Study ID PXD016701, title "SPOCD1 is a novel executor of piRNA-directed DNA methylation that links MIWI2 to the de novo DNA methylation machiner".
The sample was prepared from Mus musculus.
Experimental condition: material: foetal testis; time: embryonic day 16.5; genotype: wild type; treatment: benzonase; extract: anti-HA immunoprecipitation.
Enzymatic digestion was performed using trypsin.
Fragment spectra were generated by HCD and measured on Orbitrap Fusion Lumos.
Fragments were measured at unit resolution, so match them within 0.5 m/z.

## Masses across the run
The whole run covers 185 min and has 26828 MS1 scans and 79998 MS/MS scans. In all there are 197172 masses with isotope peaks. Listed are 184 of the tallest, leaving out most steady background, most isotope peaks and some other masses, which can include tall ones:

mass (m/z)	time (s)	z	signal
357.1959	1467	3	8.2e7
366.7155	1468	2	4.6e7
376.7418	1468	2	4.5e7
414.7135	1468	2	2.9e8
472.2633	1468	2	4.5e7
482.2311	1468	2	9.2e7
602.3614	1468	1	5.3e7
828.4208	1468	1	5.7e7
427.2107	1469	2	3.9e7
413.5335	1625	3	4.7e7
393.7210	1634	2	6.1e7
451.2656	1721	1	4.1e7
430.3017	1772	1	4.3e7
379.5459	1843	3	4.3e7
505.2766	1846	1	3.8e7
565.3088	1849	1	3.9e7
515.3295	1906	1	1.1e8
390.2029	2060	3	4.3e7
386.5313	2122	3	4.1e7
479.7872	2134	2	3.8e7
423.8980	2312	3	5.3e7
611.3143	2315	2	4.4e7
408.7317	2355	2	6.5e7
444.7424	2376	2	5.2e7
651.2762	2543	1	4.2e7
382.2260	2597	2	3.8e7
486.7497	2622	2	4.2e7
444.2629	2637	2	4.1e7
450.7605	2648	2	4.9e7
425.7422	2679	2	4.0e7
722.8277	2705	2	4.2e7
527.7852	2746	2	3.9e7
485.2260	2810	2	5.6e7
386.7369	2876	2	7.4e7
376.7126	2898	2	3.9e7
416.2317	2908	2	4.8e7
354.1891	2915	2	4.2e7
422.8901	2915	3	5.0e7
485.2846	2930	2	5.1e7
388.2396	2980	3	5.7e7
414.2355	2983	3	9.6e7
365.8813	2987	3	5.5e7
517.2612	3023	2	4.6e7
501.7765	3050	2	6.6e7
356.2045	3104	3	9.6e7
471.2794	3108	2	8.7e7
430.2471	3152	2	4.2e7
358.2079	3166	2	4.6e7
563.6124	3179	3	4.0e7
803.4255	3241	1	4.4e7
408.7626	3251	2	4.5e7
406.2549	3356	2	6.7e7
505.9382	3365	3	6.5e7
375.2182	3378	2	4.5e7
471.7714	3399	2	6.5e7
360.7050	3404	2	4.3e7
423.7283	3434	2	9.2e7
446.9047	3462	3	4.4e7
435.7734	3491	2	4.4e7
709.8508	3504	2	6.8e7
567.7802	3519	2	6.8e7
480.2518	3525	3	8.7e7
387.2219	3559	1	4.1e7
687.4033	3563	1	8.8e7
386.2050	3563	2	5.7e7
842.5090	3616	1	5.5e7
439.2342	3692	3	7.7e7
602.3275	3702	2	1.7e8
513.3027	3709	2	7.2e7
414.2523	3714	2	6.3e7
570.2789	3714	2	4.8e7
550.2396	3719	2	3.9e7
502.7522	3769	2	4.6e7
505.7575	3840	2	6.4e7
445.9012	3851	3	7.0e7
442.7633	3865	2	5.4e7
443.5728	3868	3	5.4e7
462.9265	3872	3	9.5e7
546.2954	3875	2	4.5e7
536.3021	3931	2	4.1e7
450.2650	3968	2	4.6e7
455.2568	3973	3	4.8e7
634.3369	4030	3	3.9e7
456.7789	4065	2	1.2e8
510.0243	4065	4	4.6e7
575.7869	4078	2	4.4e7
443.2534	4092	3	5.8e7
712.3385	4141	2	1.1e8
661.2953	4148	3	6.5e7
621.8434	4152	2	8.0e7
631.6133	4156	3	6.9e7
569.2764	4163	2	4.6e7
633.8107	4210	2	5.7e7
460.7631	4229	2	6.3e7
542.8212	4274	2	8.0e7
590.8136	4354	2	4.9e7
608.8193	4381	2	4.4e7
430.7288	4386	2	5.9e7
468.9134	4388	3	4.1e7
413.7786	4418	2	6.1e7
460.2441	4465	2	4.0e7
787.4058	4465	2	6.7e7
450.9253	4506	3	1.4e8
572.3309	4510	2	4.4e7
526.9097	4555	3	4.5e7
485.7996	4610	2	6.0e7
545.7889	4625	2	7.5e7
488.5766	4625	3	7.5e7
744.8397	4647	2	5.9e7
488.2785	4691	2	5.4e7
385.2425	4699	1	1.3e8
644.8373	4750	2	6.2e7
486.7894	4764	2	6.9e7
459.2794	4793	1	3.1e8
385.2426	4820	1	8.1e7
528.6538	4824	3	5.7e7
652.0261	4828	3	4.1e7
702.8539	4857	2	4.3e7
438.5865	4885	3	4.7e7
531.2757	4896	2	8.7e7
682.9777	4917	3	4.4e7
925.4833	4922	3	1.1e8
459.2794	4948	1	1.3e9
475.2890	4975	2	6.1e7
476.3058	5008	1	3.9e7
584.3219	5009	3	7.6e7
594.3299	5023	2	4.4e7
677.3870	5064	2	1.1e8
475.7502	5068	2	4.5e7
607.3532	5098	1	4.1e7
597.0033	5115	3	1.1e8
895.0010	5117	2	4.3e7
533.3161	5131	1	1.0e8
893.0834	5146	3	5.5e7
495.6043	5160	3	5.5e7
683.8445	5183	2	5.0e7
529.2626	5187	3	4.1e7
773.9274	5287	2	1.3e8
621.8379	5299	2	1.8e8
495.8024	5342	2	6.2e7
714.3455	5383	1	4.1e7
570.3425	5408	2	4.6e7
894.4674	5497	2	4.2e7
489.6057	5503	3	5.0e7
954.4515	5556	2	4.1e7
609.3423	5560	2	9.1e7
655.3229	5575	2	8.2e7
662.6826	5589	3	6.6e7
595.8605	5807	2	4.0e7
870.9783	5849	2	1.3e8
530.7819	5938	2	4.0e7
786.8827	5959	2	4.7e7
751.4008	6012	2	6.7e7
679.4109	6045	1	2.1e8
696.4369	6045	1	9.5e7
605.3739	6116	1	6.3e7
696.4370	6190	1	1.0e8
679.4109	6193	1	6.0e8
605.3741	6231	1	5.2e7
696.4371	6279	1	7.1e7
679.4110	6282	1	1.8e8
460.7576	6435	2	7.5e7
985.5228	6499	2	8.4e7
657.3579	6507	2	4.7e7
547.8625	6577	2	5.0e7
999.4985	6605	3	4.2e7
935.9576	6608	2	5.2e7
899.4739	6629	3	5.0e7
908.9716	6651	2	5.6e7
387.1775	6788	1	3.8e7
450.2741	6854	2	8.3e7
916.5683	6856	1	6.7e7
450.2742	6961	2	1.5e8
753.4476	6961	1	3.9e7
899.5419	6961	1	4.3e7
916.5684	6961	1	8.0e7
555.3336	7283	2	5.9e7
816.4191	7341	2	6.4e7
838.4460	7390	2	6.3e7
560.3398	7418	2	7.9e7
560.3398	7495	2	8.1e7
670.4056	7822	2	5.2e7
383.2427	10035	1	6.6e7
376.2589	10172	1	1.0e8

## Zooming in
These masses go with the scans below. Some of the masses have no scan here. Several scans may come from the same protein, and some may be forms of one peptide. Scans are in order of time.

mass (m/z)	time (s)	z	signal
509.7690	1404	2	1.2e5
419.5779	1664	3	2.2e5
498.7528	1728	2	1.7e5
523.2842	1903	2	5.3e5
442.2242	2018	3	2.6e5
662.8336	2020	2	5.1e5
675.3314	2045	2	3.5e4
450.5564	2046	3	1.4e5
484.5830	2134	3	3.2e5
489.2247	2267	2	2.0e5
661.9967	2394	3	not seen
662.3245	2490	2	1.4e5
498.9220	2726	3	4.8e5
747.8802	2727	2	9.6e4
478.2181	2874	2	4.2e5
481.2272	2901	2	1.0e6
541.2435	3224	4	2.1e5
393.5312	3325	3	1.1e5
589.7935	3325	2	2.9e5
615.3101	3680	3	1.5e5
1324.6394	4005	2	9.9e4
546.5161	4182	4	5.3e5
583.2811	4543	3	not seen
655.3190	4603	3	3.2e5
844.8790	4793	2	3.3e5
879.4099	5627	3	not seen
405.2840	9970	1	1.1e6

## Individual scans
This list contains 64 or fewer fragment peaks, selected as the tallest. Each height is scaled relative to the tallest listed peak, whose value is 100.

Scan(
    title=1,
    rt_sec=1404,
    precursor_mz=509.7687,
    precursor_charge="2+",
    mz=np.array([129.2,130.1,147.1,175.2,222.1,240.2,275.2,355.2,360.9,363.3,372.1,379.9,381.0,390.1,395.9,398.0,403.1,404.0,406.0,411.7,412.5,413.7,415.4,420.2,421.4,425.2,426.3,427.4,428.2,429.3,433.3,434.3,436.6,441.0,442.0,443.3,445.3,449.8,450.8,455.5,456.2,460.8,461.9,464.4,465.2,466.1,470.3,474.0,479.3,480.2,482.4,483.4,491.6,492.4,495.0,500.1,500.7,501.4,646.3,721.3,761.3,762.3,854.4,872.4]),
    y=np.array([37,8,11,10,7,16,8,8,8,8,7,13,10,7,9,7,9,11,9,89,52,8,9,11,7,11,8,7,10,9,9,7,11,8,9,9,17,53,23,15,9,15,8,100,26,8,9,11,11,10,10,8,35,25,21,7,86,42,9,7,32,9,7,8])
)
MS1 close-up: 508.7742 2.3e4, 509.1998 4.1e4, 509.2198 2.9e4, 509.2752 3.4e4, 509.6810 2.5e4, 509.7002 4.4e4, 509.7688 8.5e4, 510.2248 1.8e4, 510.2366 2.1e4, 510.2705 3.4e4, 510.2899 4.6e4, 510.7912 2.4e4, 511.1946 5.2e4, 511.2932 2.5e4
First choice: EKDAYHKK - 0.99
Fragment ions: y1+ +K (147.1), y2+ +K (275.2), y5+ +AYH (646.3), y6+ +D (761.3), y7++ +K (445.3), y1-H2O+ (129.2), b2-H2O+ (240.2), b3-H2O+ (355.2), b7-H2O+ (854.4), parent-H2O++ (500.7), y6+ isotope (762.3)

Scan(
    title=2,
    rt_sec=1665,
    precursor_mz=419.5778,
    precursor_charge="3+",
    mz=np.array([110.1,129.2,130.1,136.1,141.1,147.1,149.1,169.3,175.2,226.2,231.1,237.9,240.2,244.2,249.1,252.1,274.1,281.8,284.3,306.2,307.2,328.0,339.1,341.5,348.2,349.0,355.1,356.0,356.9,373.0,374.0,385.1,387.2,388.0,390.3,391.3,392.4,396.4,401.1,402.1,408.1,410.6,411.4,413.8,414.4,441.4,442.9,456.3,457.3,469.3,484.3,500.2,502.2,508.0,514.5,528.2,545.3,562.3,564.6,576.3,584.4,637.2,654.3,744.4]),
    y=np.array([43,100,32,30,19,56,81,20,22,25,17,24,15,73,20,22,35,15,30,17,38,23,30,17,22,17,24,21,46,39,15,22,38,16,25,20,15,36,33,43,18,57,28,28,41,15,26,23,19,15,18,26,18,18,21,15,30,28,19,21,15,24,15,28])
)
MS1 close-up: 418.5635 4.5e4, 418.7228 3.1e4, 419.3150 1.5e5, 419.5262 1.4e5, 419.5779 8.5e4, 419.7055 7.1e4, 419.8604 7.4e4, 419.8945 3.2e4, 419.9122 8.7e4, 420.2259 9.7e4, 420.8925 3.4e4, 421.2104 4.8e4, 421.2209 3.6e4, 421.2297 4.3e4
First choice: QIITAQDNIIK - 0.95
Fragment ions: y1+ +K (147.1), y4++ +NII (244.2), y7++ +AQD (401.1), b3+ +QII (355.1), b4+ +T (456.3), y1-H2O+ (129.2), y4-H2O+ (469.3), b8++ or y8-H2O++ (442.9), parent-H2O+++ (413.8)

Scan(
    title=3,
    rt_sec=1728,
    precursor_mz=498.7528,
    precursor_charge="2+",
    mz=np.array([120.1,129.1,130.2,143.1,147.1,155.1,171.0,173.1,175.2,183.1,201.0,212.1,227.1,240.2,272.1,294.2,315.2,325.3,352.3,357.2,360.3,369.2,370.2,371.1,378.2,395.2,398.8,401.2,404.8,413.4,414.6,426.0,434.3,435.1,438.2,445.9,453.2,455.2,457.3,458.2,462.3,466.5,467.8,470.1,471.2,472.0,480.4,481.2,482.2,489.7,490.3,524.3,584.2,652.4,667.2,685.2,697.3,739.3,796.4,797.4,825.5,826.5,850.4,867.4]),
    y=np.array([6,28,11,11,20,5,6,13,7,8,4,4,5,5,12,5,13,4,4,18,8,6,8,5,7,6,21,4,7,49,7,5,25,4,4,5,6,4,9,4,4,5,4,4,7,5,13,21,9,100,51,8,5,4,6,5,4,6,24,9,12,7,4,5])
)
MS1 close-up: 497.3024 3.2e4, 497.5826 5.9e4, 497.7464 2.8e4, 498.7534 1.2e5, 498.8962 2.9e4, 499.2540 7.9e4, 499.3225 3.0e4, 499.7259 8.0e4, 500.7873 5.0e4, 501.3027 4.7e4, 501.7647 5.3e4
First choice: EAGSKETFK - 0.99
Fragment ions: y1+ +K (147.1), y2+ +F (294.2), y3+ +T (395.2), y4+ +E (524.3), y5+ +K (652.4), y6+ +S (739.3), y7+ +G (796.4), y7++ (398.8), y8+ +A (867.4), y8++ (434.3), b2+ +EA (201.0), y1-H2O+ (129.1), y3-NH3+ (378.2), b2-H2O+ (183.1), b3-H2O+ (240.2), b5-H2O+ (455.2), b6-H2O+ (584.2), a2+ (173.1), parent-H2O++ (489.7), immonium F (120.1), y7+ isotope (797.4)

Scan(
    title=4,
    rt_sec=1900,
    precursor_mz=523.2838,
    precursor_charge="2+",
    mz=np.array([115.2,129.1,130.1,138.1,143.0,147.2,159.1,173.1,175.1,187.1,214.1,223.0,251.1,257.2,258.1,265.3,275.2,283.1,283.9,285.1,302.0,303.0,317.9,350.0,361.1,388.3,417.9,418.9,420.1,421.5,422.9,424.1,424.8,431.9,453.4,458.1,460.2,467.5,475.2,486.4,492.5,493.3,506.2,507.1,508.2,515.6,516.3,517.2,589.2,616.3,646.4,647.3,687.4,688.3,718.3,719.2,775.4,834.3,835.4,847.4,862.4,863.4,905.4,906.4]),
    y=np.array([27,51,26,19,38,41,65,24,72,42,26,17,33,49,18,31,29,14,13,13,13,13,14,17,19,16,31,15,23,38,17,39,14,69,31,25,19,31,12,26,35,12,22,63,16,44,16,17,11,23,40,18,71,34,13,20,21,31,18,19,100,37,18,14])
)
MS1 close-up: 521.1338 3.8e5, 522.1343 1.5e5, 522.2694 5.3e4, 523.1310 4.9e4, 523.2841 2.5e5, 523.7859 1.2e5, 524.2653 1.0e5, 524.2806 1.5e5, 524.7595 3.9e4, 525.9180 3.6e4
First choice: no peptide assigned

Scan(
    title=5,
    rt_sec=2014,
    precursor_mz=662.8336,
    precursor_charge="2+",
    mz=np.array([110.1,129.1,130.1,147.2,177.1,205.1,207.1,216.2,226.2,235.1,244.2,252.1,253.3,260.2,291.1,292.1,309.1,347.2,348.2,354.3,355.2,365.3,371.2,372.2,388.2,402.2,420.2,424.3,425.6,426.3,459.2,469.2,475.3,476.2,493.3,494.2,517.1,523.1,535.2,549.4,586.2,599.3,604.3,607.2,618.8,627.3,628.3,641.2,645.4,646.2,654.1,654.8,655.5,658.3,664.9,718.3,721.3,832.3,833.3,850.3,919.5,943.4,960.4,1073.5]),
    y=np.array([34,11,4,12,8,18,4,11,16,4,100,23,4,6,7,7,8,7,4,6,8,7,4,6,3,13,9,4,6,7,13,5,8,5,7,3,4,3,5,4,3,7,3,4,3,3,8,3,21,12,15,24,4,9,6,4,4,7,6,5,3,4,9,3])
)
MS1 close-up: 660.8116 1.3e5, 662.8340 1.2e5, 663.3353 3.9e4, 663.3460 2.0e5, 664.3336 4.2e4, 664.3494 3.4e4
First choice: HNLQNNESQLK - 0.99
Fragment ions: y1+ +K (147.2), y2+ +L (260.2), y3+ +Q (388.2), y5+ +ES (604.3), y6+ +N (718.3), y8+ +QN (960.4), y9+ +L (1073.5), b2+ +HN (252.1), b3+ +L (365.3), b4+ +Q (493.3), b5+ +N (607.2), b6+ +N (721.3), b7+ +E (850.3), y1-H2O+ (129.1), y3-NH3+ (371.2), y8-NH3+ (943.4), b2-NH3+ (235.1), b3-H2O+ (347.2), b8-H2O+ (919.5), y4+ or b4-H2O+ (475.3), parent-H2O++ (654.1), parent-NH3++ (654.8)

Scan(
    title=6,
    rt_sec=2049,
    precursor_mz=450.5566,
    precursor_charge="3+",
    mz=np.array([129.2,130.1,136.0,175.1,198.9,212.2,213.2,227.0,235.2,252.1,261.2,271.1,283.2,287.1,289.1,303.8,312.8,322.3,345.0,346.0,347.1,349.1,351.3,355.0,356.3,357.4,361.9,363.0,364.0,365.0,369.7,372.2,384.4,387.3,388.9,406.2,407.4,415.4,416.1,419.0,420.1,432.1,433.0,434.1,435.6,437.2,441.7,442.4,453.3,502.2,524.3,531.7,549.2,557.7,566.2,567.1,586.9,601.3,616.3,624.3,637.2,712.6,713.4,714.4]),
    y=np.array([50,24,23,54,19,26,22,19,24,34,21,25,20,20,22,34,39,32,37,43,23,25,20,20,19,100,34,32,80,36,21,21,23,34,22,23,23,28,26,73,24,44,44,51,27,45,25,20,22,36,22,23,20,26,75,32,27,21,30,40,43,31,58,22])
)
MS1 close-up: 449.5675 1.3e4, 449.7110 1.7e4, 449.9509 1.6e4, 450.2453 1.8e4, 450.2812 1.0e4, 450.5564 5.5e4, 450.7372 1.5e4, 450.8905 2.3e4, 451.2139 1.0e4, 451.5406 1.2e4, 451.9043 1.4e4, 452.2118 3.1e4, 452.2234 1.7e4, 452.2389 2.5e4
First choice: NHNAEAPNLQNK - 0.99
Fragment ions: y2+ +NK (261.2), y4+ +LQ (502.2), y5+ +N (616.3), y6+ +P (713.4), y6++ (357.4), b2+ +NH (252.1), b4+ +NA (437.2), b5+ +E (566.2), b6+ +A (637.2), b3-NH3+ (349.1), b5-NH3+ (549.2), b5+ isotope (567.1), y6+ isotope (714.4)

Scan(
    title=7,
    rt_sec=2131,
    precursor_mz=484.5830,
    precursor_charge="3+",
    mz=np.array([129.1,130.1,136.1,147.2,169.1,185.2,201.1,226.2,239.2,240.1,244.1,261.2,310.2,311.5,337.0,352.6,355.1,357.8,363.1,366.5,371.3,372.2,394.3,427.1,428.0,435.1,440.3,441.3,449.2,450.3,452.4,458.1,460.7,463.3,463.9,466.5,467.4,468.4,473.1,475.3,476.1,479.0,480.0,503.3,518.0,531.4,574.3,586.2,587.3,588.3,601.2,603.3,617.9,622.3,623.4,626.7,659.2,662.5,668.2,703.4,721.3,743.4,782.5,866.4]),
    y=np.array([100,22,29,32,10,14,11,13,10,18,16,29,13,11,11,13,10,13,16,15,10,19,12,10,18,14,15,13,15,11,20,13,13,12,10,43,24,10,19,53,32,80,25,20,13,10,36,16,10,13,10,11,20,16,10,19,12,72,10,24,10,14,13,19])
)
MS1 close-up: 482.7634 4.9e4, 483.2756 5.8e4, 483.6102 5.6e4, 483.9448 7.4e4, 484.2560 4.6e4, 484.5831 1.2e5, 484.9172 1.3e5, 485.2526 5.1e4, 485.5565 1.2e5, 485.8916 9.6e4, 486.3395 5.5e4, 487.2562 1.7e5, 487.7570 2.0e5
First choice: KAEEKYEALENK - 0.99
Fragment ions: y1+ +K (147.2), y2+ +N (261.2), y4+ +LE (503.3), y5+ +A (574.3), y6+ +E (703.4), y7+ +Y (866.4), y11++ (662.5), b8++ (475.3), y1-H2O+ (129.1), b8-H2O++ (466.5), parent-H2O+++ (479.0), immonium Y (136.1)

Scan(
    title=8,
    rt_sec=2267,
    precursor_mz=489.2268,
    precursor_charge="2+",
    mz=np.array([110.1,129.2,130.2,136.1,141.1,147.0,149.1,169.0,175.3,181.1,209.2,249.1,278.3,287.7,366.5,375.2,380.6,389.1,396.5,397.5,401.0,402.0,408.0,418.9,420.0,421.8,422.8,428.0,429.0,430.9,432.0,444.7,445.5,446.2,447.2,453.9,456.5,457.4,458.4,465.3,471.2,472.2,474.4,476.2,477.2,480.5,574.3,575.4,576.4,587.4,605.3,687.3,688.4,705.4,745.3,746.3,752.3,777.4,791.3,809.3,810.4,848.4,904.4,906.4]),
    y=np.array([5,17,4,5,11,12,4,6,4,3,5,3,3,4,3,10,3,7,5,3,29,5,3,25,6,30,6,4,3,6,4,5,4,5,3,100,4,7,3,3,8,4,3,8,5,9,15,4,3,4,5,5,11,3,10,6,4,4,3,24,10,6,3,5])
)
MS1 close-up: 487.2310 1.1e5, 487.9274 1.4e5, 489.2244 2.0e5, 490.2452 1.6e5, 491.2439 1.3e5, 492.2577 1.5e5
First choice: APGM[Oxidation]EPTMK - 0.99
Fragment ions: y1+ +K (147.0), y2+ +M (278.3), y4+ +PT (476.2), y5+ +E (605.3), y6+ +M[Oxidation] (752.3), y7+ +G (809.3), y8+ +P (906.4), y8++ (453.9), b2+ +AP (169.0), y1-H2O+ (129.2), y7-H2O+ (791.3), a2+ (141.1), parent-H2O++ (480.5), y7+ isotope (810.4)

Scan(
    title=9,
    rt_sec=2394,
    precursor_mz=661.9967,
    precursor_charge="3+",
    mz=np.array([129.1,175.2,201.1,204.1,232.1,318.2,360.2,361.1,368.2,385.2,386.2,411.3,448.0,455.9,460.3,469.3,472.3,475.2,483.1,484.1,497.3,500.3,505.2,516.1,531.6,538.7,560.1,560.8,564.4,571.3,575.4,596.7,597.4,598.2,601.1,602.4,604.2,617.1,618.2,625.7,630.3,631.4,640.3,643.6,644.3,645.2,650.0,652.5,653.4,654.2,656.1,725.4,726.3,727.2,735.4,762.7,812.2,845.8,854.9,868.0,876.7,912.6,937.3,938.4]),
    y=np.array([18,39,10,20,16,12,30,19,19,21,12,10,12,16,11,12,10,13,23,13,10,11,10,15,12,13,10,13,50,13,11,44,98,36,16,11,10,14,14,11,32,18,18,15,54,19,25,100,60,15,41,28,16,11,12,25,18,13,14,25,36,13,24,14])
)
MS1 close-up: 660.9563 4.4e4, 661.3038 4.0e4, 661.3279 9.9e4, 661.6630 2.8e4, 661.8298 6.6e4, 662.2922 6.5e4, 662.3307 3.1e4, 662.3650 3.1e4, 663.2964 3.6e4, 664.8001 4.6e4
First choice: C[Carbamidomethyl]AEVAKHNLQNNESQLK as its M+1 isotope - 0.95
Fragment ions: y4+ (475.2), y5+ +E (604.2), y13++ (762.7), y14++ +V (812.2), y15++ +E (876.7), b2+ +C[Carbamidomethyl]A (232.1), b4+ +EV (460.3), b8++ (455.9), y1-H2O+ (129.1), a2+ (204.1)

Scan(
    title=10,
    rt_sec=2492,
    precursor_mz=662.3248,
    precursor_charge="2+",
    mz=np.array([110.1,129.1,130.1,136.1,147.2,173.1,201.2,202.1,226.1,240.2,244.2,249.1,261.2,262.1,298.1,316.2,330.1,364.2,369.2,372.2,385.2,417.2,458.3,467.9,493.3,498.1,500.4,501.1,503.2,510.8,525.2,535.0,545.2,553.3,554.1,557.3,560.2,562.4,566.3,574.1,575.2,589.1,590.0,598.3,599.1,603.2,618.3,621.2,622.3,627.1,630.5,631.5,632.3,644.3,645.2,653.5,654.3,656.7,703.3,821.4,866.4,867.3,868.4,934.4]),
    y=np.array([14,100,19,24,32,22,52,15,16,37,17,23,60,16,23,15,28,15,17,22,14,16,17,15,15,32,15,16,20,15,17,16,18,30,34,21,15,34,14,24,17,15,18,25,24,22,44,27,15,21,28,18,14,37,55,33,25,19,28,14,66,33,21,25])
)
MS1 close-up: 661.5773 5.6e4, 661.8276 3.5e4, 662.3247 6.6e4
Against scan 7, the neutral mass is about 128.09 Da lighter. Shared peaks include scan 7's y1+, y2+, y4+, y5+, y6+ and y7+.
First choice: AEEKYEALENK - 0.99
Fragment ions: y1+ +K (147.2), y2+ +N (261.2), y4+ +LE (503.2), y5+ +A (574.1), y6+ +E (703.3), y7+ +Y (866.4), y8++ +K (498.1), y9++ +E (562.4), y10++ +E (627.1), b2+ +AE (201.2), b3+ +E (330.1), b4+ +K (458.3), b5+ +Y (621.2), b7+ +EA (821.4), b8+ +L (934.4), y1-H2O+ (129.1), y2-NH3+ (244.2), y3-H2O+ (372.2), y5-NH3+ (557.3), b5-H2O+ (603.2), a2+ (173.1), parent-H2O++ (653.5), immonium Y (136.1), y7+ isotope (867.3)

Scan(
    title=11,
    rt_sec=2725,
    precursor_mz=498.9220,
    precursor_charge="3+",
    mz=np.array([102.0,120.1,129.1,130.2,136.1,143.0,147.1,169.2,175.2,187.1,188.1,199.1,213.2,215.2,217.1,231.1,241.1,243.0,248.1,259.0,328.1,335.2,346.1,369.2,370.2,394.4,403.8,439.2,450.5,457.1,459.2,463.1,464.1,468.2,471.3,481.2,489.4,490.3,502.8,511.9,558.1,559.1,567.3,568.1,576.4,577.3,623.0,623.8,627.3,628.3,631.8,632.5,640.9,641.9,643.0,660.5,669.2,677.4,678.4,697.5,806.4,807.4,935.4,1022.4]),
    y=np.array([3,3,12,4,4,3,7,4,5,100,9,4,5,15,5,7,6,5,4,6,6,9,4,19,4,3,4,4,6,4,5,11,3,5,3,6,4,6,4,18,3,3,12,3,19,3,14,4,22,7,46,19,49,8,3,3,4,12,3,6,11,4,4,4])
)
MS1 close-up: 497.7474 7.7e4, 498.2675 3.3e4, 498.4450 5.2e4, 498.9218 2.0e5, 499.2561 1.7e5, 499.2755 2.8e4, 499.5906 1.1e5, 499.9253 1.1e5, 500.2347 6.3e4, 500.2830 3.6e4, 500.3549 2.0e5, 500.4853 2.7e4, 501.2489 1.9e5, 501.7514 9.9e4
First choice: TIEESEETLKSTK - 0.99
Fragment ions: y1+ +K (147.1), y2+ +T (248.1), y3+ +S (335.2), y4+ +K (463.1), y5+ +L (576.4), y6+ +T (677.4), y7+ +E (806.4), y7++ (403.8), y8+ +E (935.4), y9++ +S (511.9), y11++ +EE (640.9), y12++ +I (697.5), b2+ +TI (215.2), y1-H2O+ (129.1), y2-NH3+ (231.1), y10-H2O++ (567.3), y11-H2O++ (631.8), a2+ (187.1), y4+ isotope (464.1), y5+ isotope (577.3), y6+ isotope (678.4), y7+ isotope (807.4)

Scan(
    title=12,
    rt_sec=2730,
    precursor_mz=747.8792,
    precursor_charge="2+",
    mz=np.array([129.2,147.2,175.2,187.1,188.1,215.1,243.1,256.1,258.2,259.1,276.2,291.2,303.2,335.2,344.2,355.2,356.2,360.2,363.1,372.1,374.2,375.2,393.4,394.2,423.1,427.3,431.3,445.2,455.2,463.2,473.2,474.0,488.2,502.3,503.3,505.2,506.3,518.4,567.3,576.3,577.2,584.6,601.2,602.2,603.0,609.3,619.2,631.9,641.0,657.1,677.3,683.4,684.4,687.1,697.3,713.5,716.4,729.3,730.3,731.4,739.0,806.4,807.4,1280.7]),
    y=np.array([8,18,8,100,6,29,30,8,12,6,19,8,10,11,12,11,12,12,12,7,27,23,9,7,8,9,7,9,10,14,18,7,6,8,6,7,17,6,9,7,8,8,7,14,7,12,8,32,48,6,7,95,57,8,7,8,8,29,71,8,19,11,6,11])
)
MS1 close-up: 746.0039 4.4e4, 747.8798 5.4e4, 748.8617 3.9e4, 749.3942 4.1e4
Same neutral mass as scan 11, at another charge and at about the same time. Shared peaks include scan 11's y1+, y3+, y4+, y5+, y6+, y7+, y11++ and y12++.
First choice: TIEESEETLKSTK - 0.99
Fragment ions: y1+ +K (147.2), y3+ +ST (335.2), y4+ +K (463.2), y5+ +L (576.3), y6+ +T (677.3), y7+ +E (806.4), y11+ (1280.7), y11++ (641.0), y12++ +I (697.3), b2+ +TI (215.1), b3+ +E (344.2), b4+ +E (473.2), y1-H2O+ (129.2), y10-H2O++ (567.3), y11-H2O++ (631.9), b4-H2O+ (455.2), a2+ (187.1), a4+ or y4-H2O+ (445.2), parent-H2O++ (739.0), b4+ isotope (474.0), y7+ isotope (807.4)

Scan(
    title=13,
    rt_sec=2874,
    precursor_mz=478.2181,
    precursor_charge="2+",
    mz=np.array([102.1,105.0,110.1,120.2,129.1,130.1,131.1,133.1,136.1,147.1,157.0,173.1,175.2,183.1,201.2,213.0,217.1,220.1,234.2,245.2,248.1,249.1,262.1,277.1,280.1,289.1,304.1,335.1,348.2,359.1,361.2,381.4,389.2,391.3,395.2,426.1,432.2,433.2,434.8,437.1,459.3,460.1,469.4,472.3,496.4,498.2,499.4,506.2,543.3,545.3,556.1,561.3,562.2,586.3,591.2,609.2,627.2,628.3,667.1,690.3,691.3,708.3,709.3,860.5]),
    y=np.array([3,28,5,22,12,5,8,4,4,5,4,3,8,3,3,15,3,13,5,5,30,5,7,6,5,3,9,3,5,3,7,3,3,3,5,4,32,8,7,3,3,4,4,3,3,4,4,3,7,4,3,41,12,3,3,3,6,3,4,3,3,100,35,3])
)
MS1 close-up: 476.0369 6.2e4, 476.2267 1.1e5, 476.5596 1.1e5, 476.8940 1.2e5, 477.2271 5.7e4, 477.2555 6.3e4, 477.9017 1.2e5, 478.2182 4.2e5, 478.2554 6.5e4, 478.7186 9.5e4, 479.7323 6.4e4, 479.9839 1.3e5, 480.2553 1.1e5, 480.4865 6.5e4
First choice: SC[Carbamidomethyl]FEAVSR - 0.99
Fragment ions: y1+ +R (175.2), y2+ +S (262.1), y3+ +V (361.2), y4+ +A (432.2), y5+ +E (561.3), y6+ +F (708.3), b2+ +SC[Carbamidomethyl] (248.1), b3+ +F (395.2), y2-NH3+ (245.2), y5-H2O+ (543.3), y6-H2O+ (690.3), b4-H2O+ (506.2), a2+ (220.1), immonium F (120.2), y4+ isotope (433.2), y5+ isotope (562.2), y6+ isotope (709.3)

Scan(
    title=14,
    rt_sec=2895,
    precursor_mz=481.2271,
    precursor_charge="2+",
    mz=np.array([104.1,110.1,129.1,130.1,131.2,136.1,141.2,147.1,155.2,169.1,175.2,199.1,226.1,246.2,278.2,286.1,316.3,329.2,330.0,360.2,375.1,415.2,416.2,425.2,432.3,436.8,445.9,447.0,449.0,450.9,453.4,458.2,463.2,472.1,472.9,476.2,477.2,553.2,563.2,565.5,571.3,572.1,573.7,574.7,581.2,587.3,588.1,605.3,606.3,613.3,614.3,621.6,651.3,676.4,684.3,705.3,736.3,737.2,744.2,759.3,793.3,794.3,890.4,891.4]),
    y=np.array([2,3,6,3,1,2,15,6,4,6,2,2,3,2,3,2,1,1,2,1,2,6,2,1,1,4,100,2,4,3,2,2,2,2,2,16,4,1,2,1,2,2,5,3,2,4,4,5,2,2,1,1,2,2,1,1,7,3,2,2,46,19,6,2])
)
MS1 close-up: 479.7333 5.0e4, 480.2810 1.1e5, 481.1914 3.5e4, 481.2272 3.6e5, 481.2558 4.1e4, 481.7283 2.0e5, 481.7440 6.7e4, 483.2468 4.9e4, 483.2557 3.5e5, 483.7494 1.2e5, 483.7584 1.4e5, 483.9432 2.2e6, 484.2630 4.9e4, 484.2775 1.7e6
Relative to scan 8, this peptide measures about 16.00 Da lighter. Shared peaks include scan 8's b2+, y1+, y2+, y4+ and y5+. Shifted by that mass, divided by the ion's charge: scan 8's y6+ to 736.3, y7+ to 793.3, y8+ to 890.4, y8++ to 445.9.
First choice: APGMEPTMK - 0.99
Fragment ions: y1+ +K (147.1), y2+ +M (278.2), y4+ +PT (476.2), y5+ +E (605.3), y6+ +M (736.3), y7+ +G (793.3), y8+ +P (890.4), y8++ (445.9), b2+ +AP (169.1), b3+ +G (226.1), y1-H2O+ (129.1), y5-H2O+ (587.3), a2+ (141.2), y4+ isotope (477.2), y5+ isotope (606.3), y6+ isotope (737.2), y7+ isotope (794.3), y8+ isotope (891.4)

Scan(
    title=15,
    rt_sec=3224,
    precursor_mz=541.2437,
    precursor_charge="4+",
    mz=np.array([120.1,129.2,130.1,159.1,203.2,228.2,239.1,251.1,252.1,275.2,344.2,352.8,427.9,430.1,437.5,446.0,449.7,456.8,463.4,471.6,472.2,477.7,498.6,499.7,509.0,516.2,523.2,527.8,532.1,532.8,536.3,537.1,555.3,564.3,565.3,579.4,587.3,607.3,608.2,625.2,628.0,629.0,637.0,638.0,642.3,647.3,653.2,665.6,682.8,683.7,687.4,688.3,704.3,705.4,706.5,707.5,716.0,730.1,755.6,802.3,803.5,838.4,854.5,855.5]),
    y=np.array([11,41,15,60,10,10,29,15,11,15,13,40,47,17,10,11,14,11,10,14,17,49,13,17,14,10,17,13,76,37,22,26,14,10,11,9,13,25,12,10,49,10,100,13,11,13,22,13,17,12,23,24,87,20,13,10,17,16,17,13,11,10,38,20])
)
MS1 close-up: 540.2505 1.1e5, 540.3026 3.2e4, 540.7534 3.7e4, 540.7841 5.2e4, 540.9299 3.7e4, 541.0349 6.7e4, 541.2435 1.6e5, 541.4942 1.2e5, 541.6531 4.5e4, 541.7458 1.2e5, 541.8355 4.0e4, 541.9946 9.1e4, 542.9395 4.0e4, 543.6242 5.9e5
First choice: THTGERPFAC[Carbamidomethyl]DWPGC[Carbamidomethyl]DKK - 0.99
Fragment ions: y2+ +KK (275.2), y5+ +GC[Carbamidomethyl]D (607.3), y6+ +P (704.3), y6++ (352.8), b2+ +TH (239.1), b10++ (579.4), b11++ +D (637.0), b12++ +W (730.1), y1-H2O+ (129.2), b11-H2O++ (628.0), immonium F (120.1), immonium W (159.1), y5+ isotope (608.2), y6+ isotope (705.4)

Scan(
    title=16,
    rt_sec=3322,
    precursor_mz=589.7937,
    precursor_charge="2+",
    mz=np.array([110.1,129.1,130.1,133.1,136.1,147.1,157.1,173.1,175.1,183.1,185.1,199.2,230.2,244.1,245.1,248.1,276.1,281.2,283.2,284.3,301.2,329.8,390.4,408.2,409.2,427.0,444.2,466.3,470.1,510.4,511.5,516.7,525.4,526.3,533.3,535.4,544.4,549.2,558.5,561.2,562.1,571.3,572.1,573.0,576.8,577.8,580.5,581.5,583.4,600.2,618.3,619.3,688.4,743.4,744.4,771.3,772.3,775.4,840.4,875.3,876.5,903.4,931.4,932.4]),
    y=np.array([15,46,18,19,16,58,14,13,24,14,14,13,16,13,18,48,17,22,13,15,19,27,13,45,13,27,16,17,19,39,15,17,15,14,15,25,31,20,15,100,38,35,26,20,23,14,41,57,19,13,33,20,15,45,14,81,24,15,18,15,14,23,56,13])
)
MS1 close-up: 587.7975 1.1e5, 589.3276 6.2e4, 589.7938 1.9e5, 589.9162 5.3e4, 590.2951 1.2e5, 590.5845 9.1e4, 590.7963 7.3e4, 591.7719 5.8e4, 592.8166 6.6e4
First choice: RFPC[Carbamidomethyl]PLC[Carbamidomethyl]TK - 0.99
Fragment ions: y1+ +K (147.1), y2+ +T (248.1), y3+ +C[Carbamidomethyl] (408.2), y5+ +PL (618.3), y7+ +PC[Carbamidomethyl] (875.3), b4+ (561.2), b6+ +PL (771.3), b7+ +C[Carbamidomethyl] (931.4), a1+ (129.1), a2+ (276.1), a7+ (903.4), parent-H2O++ (580.5), y3+ isotope (409.2), b4+ isotope (562.1), b6+ isotope (772.3), b7+ isotope (932.4)

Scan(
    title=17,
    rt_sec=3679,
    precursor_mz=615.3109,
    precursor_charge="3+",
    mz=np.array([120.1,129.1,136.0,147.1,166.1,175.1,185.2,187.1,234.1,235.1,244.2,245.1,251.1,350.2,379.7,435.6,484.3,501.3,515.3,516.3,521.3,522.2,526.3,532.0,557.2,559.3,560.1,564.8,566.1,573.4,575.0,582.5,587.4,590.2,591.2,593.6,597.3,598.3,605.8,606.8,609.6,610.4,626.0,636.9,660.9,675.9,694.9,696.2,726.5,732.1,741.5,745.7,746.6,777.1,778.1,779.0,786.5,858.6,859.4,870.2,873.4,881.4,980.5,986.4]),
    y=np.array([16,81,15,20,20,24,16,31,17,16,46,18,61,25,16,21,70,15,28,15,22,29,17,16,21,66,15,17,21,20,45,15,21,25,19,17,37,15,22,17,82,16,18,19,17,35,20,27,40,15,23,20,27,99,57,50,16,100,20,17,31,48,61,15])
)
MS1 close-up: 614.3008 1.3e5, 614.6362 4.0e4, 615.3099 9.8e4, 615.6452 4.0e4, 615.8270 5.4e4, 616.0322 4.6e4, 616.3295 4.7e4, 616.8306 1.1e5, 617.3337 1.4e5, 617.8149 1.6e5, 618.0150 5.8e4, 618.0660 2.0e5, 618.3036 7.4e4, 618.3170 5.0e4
First choice: KYTTSDFQDDKLNIR - 0.99
Fragment ions: y1+ +R (175.1), y4+ +LNI (515.3), y6++ +DK (379.7), y7+ +D (873.4), y8++ +Q (501.3), y9++ +F (575.0), y11++ +SD (675.9), y12++ +T (726.5), y13++ +T (777.1), y14++ +Y (858.6), b6+ (696.2), parent-H2O+++ (609.6), immonium F (120.1), immonium Y (136.0)

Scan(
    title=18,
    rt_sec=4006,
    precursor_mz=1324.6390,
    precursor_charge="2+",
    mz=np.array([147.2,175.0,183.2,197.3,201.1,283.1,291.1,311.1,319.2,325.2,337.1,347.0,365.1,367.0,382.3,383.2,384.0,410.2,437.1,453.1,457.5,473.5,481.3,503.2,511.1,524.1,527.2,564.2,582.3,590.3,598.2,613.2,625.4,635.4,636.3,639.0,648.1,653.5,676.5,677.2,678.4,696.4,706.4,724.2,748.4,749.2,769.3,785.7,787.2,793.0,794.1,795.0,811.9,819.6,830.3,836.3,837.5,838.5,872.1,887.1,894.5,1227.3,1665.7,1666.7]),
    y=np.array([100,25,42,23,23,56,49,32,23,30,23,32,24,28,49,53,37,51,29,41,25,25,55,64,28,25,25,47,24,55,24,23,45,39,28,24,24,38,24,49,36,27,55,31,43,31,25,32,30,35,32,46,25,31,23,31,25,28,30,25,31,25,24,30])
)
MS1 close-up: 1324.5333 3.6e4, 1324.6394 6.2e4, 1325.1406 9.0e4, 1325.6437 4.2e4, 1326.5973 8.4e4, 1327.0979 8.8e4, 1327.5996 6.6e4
First choice: GGPVVATAASTAGGTSPVSSSSAASSPSSGR - 0.99
Fragment ions: y1+ +R (175.0), y3+ +SG (319.2), y5+ +PS (503.2), y6+ +S (590.3), y7+ +S (677.2), y8+ +A (748.4), y19+ (1665.7), b4+ (311.1), b5+ +V (410.2), b6+ +A (481.3), b7+ +T (582.3), b8+ +A (653.5), b9+ +A (724.2), b8-H2O+ (635.4), b9-H2O+ (706.4), b11-H2O+ (894.5), a4+ (283.1), a9+ (696.4), y19+ isotope (1666.7)

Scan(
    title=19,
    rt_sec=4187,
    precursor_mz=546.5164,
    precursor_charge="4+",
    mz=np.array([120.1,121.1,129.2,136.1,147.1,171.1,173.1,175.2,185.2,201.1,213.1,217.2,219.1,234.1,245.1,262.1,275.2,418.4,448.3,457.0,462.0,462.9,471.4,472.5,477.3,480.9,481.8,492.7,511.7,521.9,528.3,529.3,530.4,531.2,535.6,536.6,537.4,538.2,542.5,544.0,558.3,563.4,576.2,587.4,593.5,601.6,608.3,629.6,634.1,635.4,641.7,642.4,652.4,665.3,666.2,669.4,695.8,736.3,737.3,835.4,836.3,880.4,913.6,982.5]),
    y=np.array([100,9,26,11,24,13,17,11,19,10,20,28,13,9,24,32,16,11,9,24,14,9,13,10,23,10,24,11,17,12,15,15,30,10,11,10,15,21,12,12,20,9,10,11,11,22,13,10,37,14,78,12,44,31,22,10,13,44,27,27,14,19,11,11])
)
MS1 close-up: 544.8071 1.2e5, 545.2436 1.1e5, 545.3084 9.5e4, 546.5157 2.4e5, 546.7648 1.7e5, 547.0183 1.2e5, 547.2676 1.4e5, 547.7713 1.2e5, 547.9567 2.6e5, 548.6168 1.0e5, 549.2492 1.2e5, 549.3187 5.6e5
First choice: FNPDEDKQNLFVAGMSDKK - 0.99
Fragment ions: y1+ +K (147.1), y2+ +K (275.2), y4+ +SD (477.3), y5+ +M (608.3), y6+ +G (665.3), y7+ +A (736.3), y8+ +V (835.4), y8++ (418.4), y9+ +F (982.5), y12++ +QNL (669.4), y17+++ (641.7), b2+ +FN (262.1), b10++ (601.6), b2-NH3+ (245.1), a2+ (234.1), immonium F (120.1), y7+ isotope (737.3), y8+ isotope (836.3)

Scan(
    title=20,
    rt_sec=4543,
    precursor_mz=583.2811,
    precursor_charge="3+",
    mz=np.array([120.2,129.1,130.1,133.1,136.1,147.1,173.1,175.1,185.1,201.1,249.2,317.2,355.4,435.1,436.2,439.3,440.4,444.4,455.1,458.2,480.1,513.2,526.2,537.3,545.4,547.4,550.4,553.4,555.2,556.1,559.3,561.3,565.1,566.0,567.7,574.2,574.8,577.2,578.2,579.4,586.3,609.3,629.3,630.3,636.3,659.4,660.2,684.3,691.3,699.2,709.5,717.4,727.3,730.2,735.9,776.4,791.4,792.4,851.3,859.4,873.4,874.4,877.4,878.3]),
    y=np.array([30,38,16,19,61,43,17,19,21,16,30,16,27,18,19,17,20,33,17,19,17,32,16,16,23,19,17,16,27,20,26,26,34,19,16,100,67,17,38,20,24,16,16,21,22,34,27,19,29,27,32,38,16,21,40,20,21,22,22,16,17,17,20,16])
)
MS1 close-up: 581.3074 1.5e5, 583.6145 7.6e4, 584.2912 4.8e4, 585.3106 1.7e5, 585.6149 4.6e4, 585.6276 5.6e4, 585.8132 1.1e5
First choice: HM[Oxidation]GLMLATC[Carbamidomethyl]SADGIVR - 0.70 / HMGLM[Oxidation]LATC[Carbamidomethyl]SADGIVR - 0.30
Too few site-determining ions to place the modification firmly.
Fragment ions (top candidate): y1+ +R (175.1), y4+ +GIV (444.4), y5+ +D (559.3), y6+ +A (630.3), y7+ +S (717.4), y8+ +C[Carbamidomethyl] (877.4), y8++ (439.3), b5+ (586.3), b8++ +LAT (436.2)

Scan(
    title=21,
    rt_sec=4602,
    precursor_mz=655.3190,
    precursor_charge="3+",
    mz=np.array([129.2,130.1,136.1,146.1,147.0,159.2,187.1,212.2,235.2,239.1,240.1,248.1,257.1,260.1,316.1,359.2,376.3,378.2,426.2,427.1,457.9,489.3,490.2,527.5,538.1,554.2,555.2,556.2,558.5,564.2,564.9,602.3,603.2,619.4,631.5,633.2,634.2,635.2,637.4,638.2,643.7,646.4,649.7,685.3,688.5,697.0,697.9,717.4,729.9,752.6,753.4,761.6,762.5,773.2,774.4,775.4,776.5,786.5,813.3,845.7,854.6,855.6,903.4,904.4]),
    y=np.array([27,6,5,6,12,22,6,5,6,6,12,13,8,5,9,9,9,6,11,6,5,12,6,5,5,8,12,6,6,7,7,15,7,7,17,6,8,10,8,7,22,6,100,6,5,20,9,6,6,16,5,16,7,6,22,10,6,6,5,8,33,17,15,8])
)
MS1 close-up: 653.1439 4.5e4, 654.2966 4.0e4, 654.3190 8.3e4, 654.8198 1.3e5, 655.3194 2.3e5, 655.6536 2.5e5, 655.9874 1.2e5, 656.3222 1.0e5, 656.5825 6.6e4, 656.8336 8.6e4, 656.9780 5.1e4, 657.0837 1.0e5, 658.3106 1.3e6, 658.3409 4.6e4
First choice: QQWEMKTEEGDLLQTK - 0.99
Fragment ions: y1+ +K (147.0), y2+ +T (248.1), y3+ +Q (376.3), y4+ +L (489.3), y5+ +L (602.3), y6+ +D (717.4), y7+ +G (774.4), y8+ +E (903.4), y11++ +KTE (631.5), y12++ +M (697.0), y13++ +E (761.6), y14++ +W (854.6), b2+ +QQ (257.1), y13-H2O++ (752.6), b2-H2O+ (239.1), b2-NH3+ (240.1), b3-NH3+ (426.2), b4-H2O+ (554.2), b4-NH3+ (555.2), b5-H2O+ (685.3), b6-H2O+ (813.3), b2++ or y1-H2O+ (129.2), y3-NH3+ or y6++ (359.2), parent-H2O+++ (649.7), immonium W (159.2), y5+ isotope (603.2), y7+ isotope (775.4), y8+ isotope (904.4)

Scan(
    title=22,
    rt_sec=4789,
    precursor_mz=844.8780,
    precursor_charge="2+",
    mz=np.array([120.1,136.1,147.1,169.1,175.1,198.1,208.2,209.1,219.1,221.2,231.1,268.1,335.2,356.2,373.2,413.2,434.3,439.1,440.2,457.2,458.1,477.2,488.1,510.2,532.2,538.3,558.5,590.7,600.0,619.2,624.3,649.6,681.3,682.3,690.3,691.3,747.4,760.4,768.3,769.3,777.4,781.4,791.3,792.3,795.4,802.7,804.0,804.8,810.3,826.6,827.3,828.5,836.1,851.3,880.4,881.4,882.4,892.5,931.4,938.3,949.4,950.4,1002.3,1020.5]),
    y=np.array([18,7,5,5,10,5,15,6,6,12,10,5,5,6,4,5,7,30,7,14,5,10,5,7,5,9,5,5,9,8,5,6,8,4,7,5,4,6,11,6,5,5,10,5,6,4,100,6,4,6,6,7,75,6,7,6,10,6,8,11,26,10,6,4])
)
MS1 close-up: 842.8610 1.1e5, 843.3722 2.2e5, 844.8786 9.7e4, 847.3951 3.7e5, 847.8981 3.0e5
First choice: QPFTVNSM[Oxidation]SGFGMNR - 0.99
Fragment ions: y1+ +R (175.1), y4+ +GMN (477.2), y5+ +F (624.3), y6+ +G (681.3), y7+ +S (768.3), y9+ +SM[Oxidation] (1002.3), b3+ +QPF (373.2), b2-H2O+ (208.2), b3-NH3+ (356.2), b4-NH3+ (457.2), a2+ (198.1), parent-H2O++ (836.1), immonium F (120.1), b4-NH3+ isotope (458.1), y6+ isotope (682.3), y7+ isotope (769.3)

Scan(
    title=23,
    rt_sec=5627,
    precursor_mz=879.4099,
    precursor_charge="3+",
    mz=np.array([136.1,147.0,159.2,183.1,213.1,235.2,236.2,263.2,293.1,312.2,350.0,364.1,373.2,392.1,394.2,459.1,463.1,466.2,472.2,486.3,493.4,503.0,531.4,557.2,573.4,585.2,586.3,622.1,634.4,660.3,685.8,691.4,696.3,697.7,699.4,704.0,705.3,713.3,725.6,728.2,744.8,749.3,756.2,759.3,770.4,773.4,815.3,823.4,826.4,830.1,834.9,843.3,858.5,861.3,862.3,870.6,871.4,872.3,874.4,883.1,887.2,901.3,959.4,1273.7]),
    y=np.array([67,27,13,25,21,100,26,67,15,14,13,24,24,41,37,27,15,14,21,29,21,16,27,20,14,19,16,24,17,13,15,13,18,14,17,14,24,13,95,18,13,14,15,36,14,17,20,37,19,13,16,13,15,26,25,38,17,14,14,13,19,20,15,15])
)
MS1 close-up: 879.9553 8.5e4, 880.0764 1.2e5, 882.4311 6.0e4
First choice: VYEAPDVM[Oxidation]NLSQWSLQHEVSC[Carbamidomethyl]K - 0.99
Fragment ions: y1+ +K (147.0), y3+ +SC[Carbamidomethyl] (394.2), y4+ +V (493.4), y5+ +E (622.1), y6+ +H (759.3), y10+ (1273.7), y12++ +SQ (744.8), y14++ +NL (858.5), y18+++ (725.6), y19+++ +A (749.3), b2+ +VY (263.2), b3+ +E (392.1), b4+ +A (463.1), a2+ (235.2), a3+ (364.1), immonium Y (136.1), immonium W (159.2)

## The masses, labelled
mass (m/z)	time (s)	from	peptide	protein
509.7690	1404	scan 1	EKDAYHKK	Ubtf
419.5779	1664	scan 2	QIITAQDNIIK	Smc2
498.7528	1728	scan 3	EAGSKETFK	Clca3a1
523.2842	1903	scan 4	unknown	-
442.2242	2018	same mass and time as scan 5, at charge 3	HNLQNNESQLK	Smc2
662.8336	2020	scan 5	HNLQNNESQLK	Smc2
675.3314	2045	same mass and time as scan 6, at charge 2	NHNAEAPNLQNK	Clca3a1
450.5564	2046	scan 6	NHNAEAPNLQNK	Clca3a1
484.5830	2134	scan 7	KAEEKYEALENK	Smc2
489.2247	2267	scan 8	APGM[Oxidation]EPTMK	Cnot2
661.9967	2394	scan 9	C[Carbamidomethyl]AEVAKHNLQNNESQLK as its M+1 isotope	Smc2
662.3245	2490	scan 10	AEEKYEALENK	Smc2
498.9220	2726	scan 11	TIEESEETLKSTK	Smc2
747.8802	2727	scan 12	TIEESEETLKSTK	Smc2
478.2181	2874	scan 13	SC[Carbamidomethyl]FEAVSR	Clca3a1
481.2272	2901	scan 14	APGMEPTMK	Cnot2
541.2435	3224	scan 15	THTGERPFAC[Carbamidomethyl]DWPGC[Carbamidomethyl]DKK	Klf16
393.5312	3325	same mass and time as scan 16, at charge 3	RFPC[Carbamidomethyl]PLC[Carbamidomethyl]TK	Klf16
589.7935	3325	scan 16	RFPC[Carbamidomethyl]PLC[Carbamidomethyl]TK	Klf16
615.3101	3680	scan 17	KYTTSDFQDDKLNIR	Clca3a1
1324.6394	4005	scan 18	GGPVVATAASTAGGTSPVSSSSAASSPSSGR	Klf16
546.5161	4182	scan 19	FNPDEDKQNLFVAGMSDKK	Cdc40
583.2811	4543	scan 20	HM[Oxidation]GLMLATC[Carbamidomethyl]SADGIVR (site uncertain)	Seh1l
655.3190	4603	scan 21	QQWEMKTEEGDLLQTK	Smc2
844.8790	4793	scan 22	QPFTVNSM[Oxidation]SGFGMNR	Cnot2
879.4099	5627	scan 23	VYEAPDVM[Oxidation]NLSQWSLQHEVSC[Carbamidomethyl]K	Seh1l
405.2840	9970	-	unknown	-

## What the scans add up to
- Scans 2, 5, 7, 9, 10, 11, 12 and 21: 7 peptides of Structural maintenance of chromosomes protein 2 (Smc2, Q8CG48). These scans cover residues 717-732, 751-763, 768-779, 880-890 and 893-909 of its 1191 residues.
- Scans 3, 6, 13 and 17: 4 peptides of Calcium-activated chloride channel regulator 3A-1 (Clca3a1, Q9QX15). These scans cover residues 254-265, 423-430, 539-553 and 822-830 of its 902 residues.
- Scans 8, 14 and 22: 2 peptides of CCR4-NOT transcription complex subunit 2 (Cnot2, Q8C5L3). These scans cover residues 184-198 and 482-490 of its 540 residues.
- Scans 15, 16 and 18: 3 peptides of Krueppel-like factor 16 (Klf16, P58334). These scans cover residues 88-118, 149-166 and 185-193 of its 251 residues.
- Scans 20 and 23: 2 peptides of Nucleoporin SEH1 (Seh1l, Q8R2U0). These scans cover residues 125-162 of its 360 residues.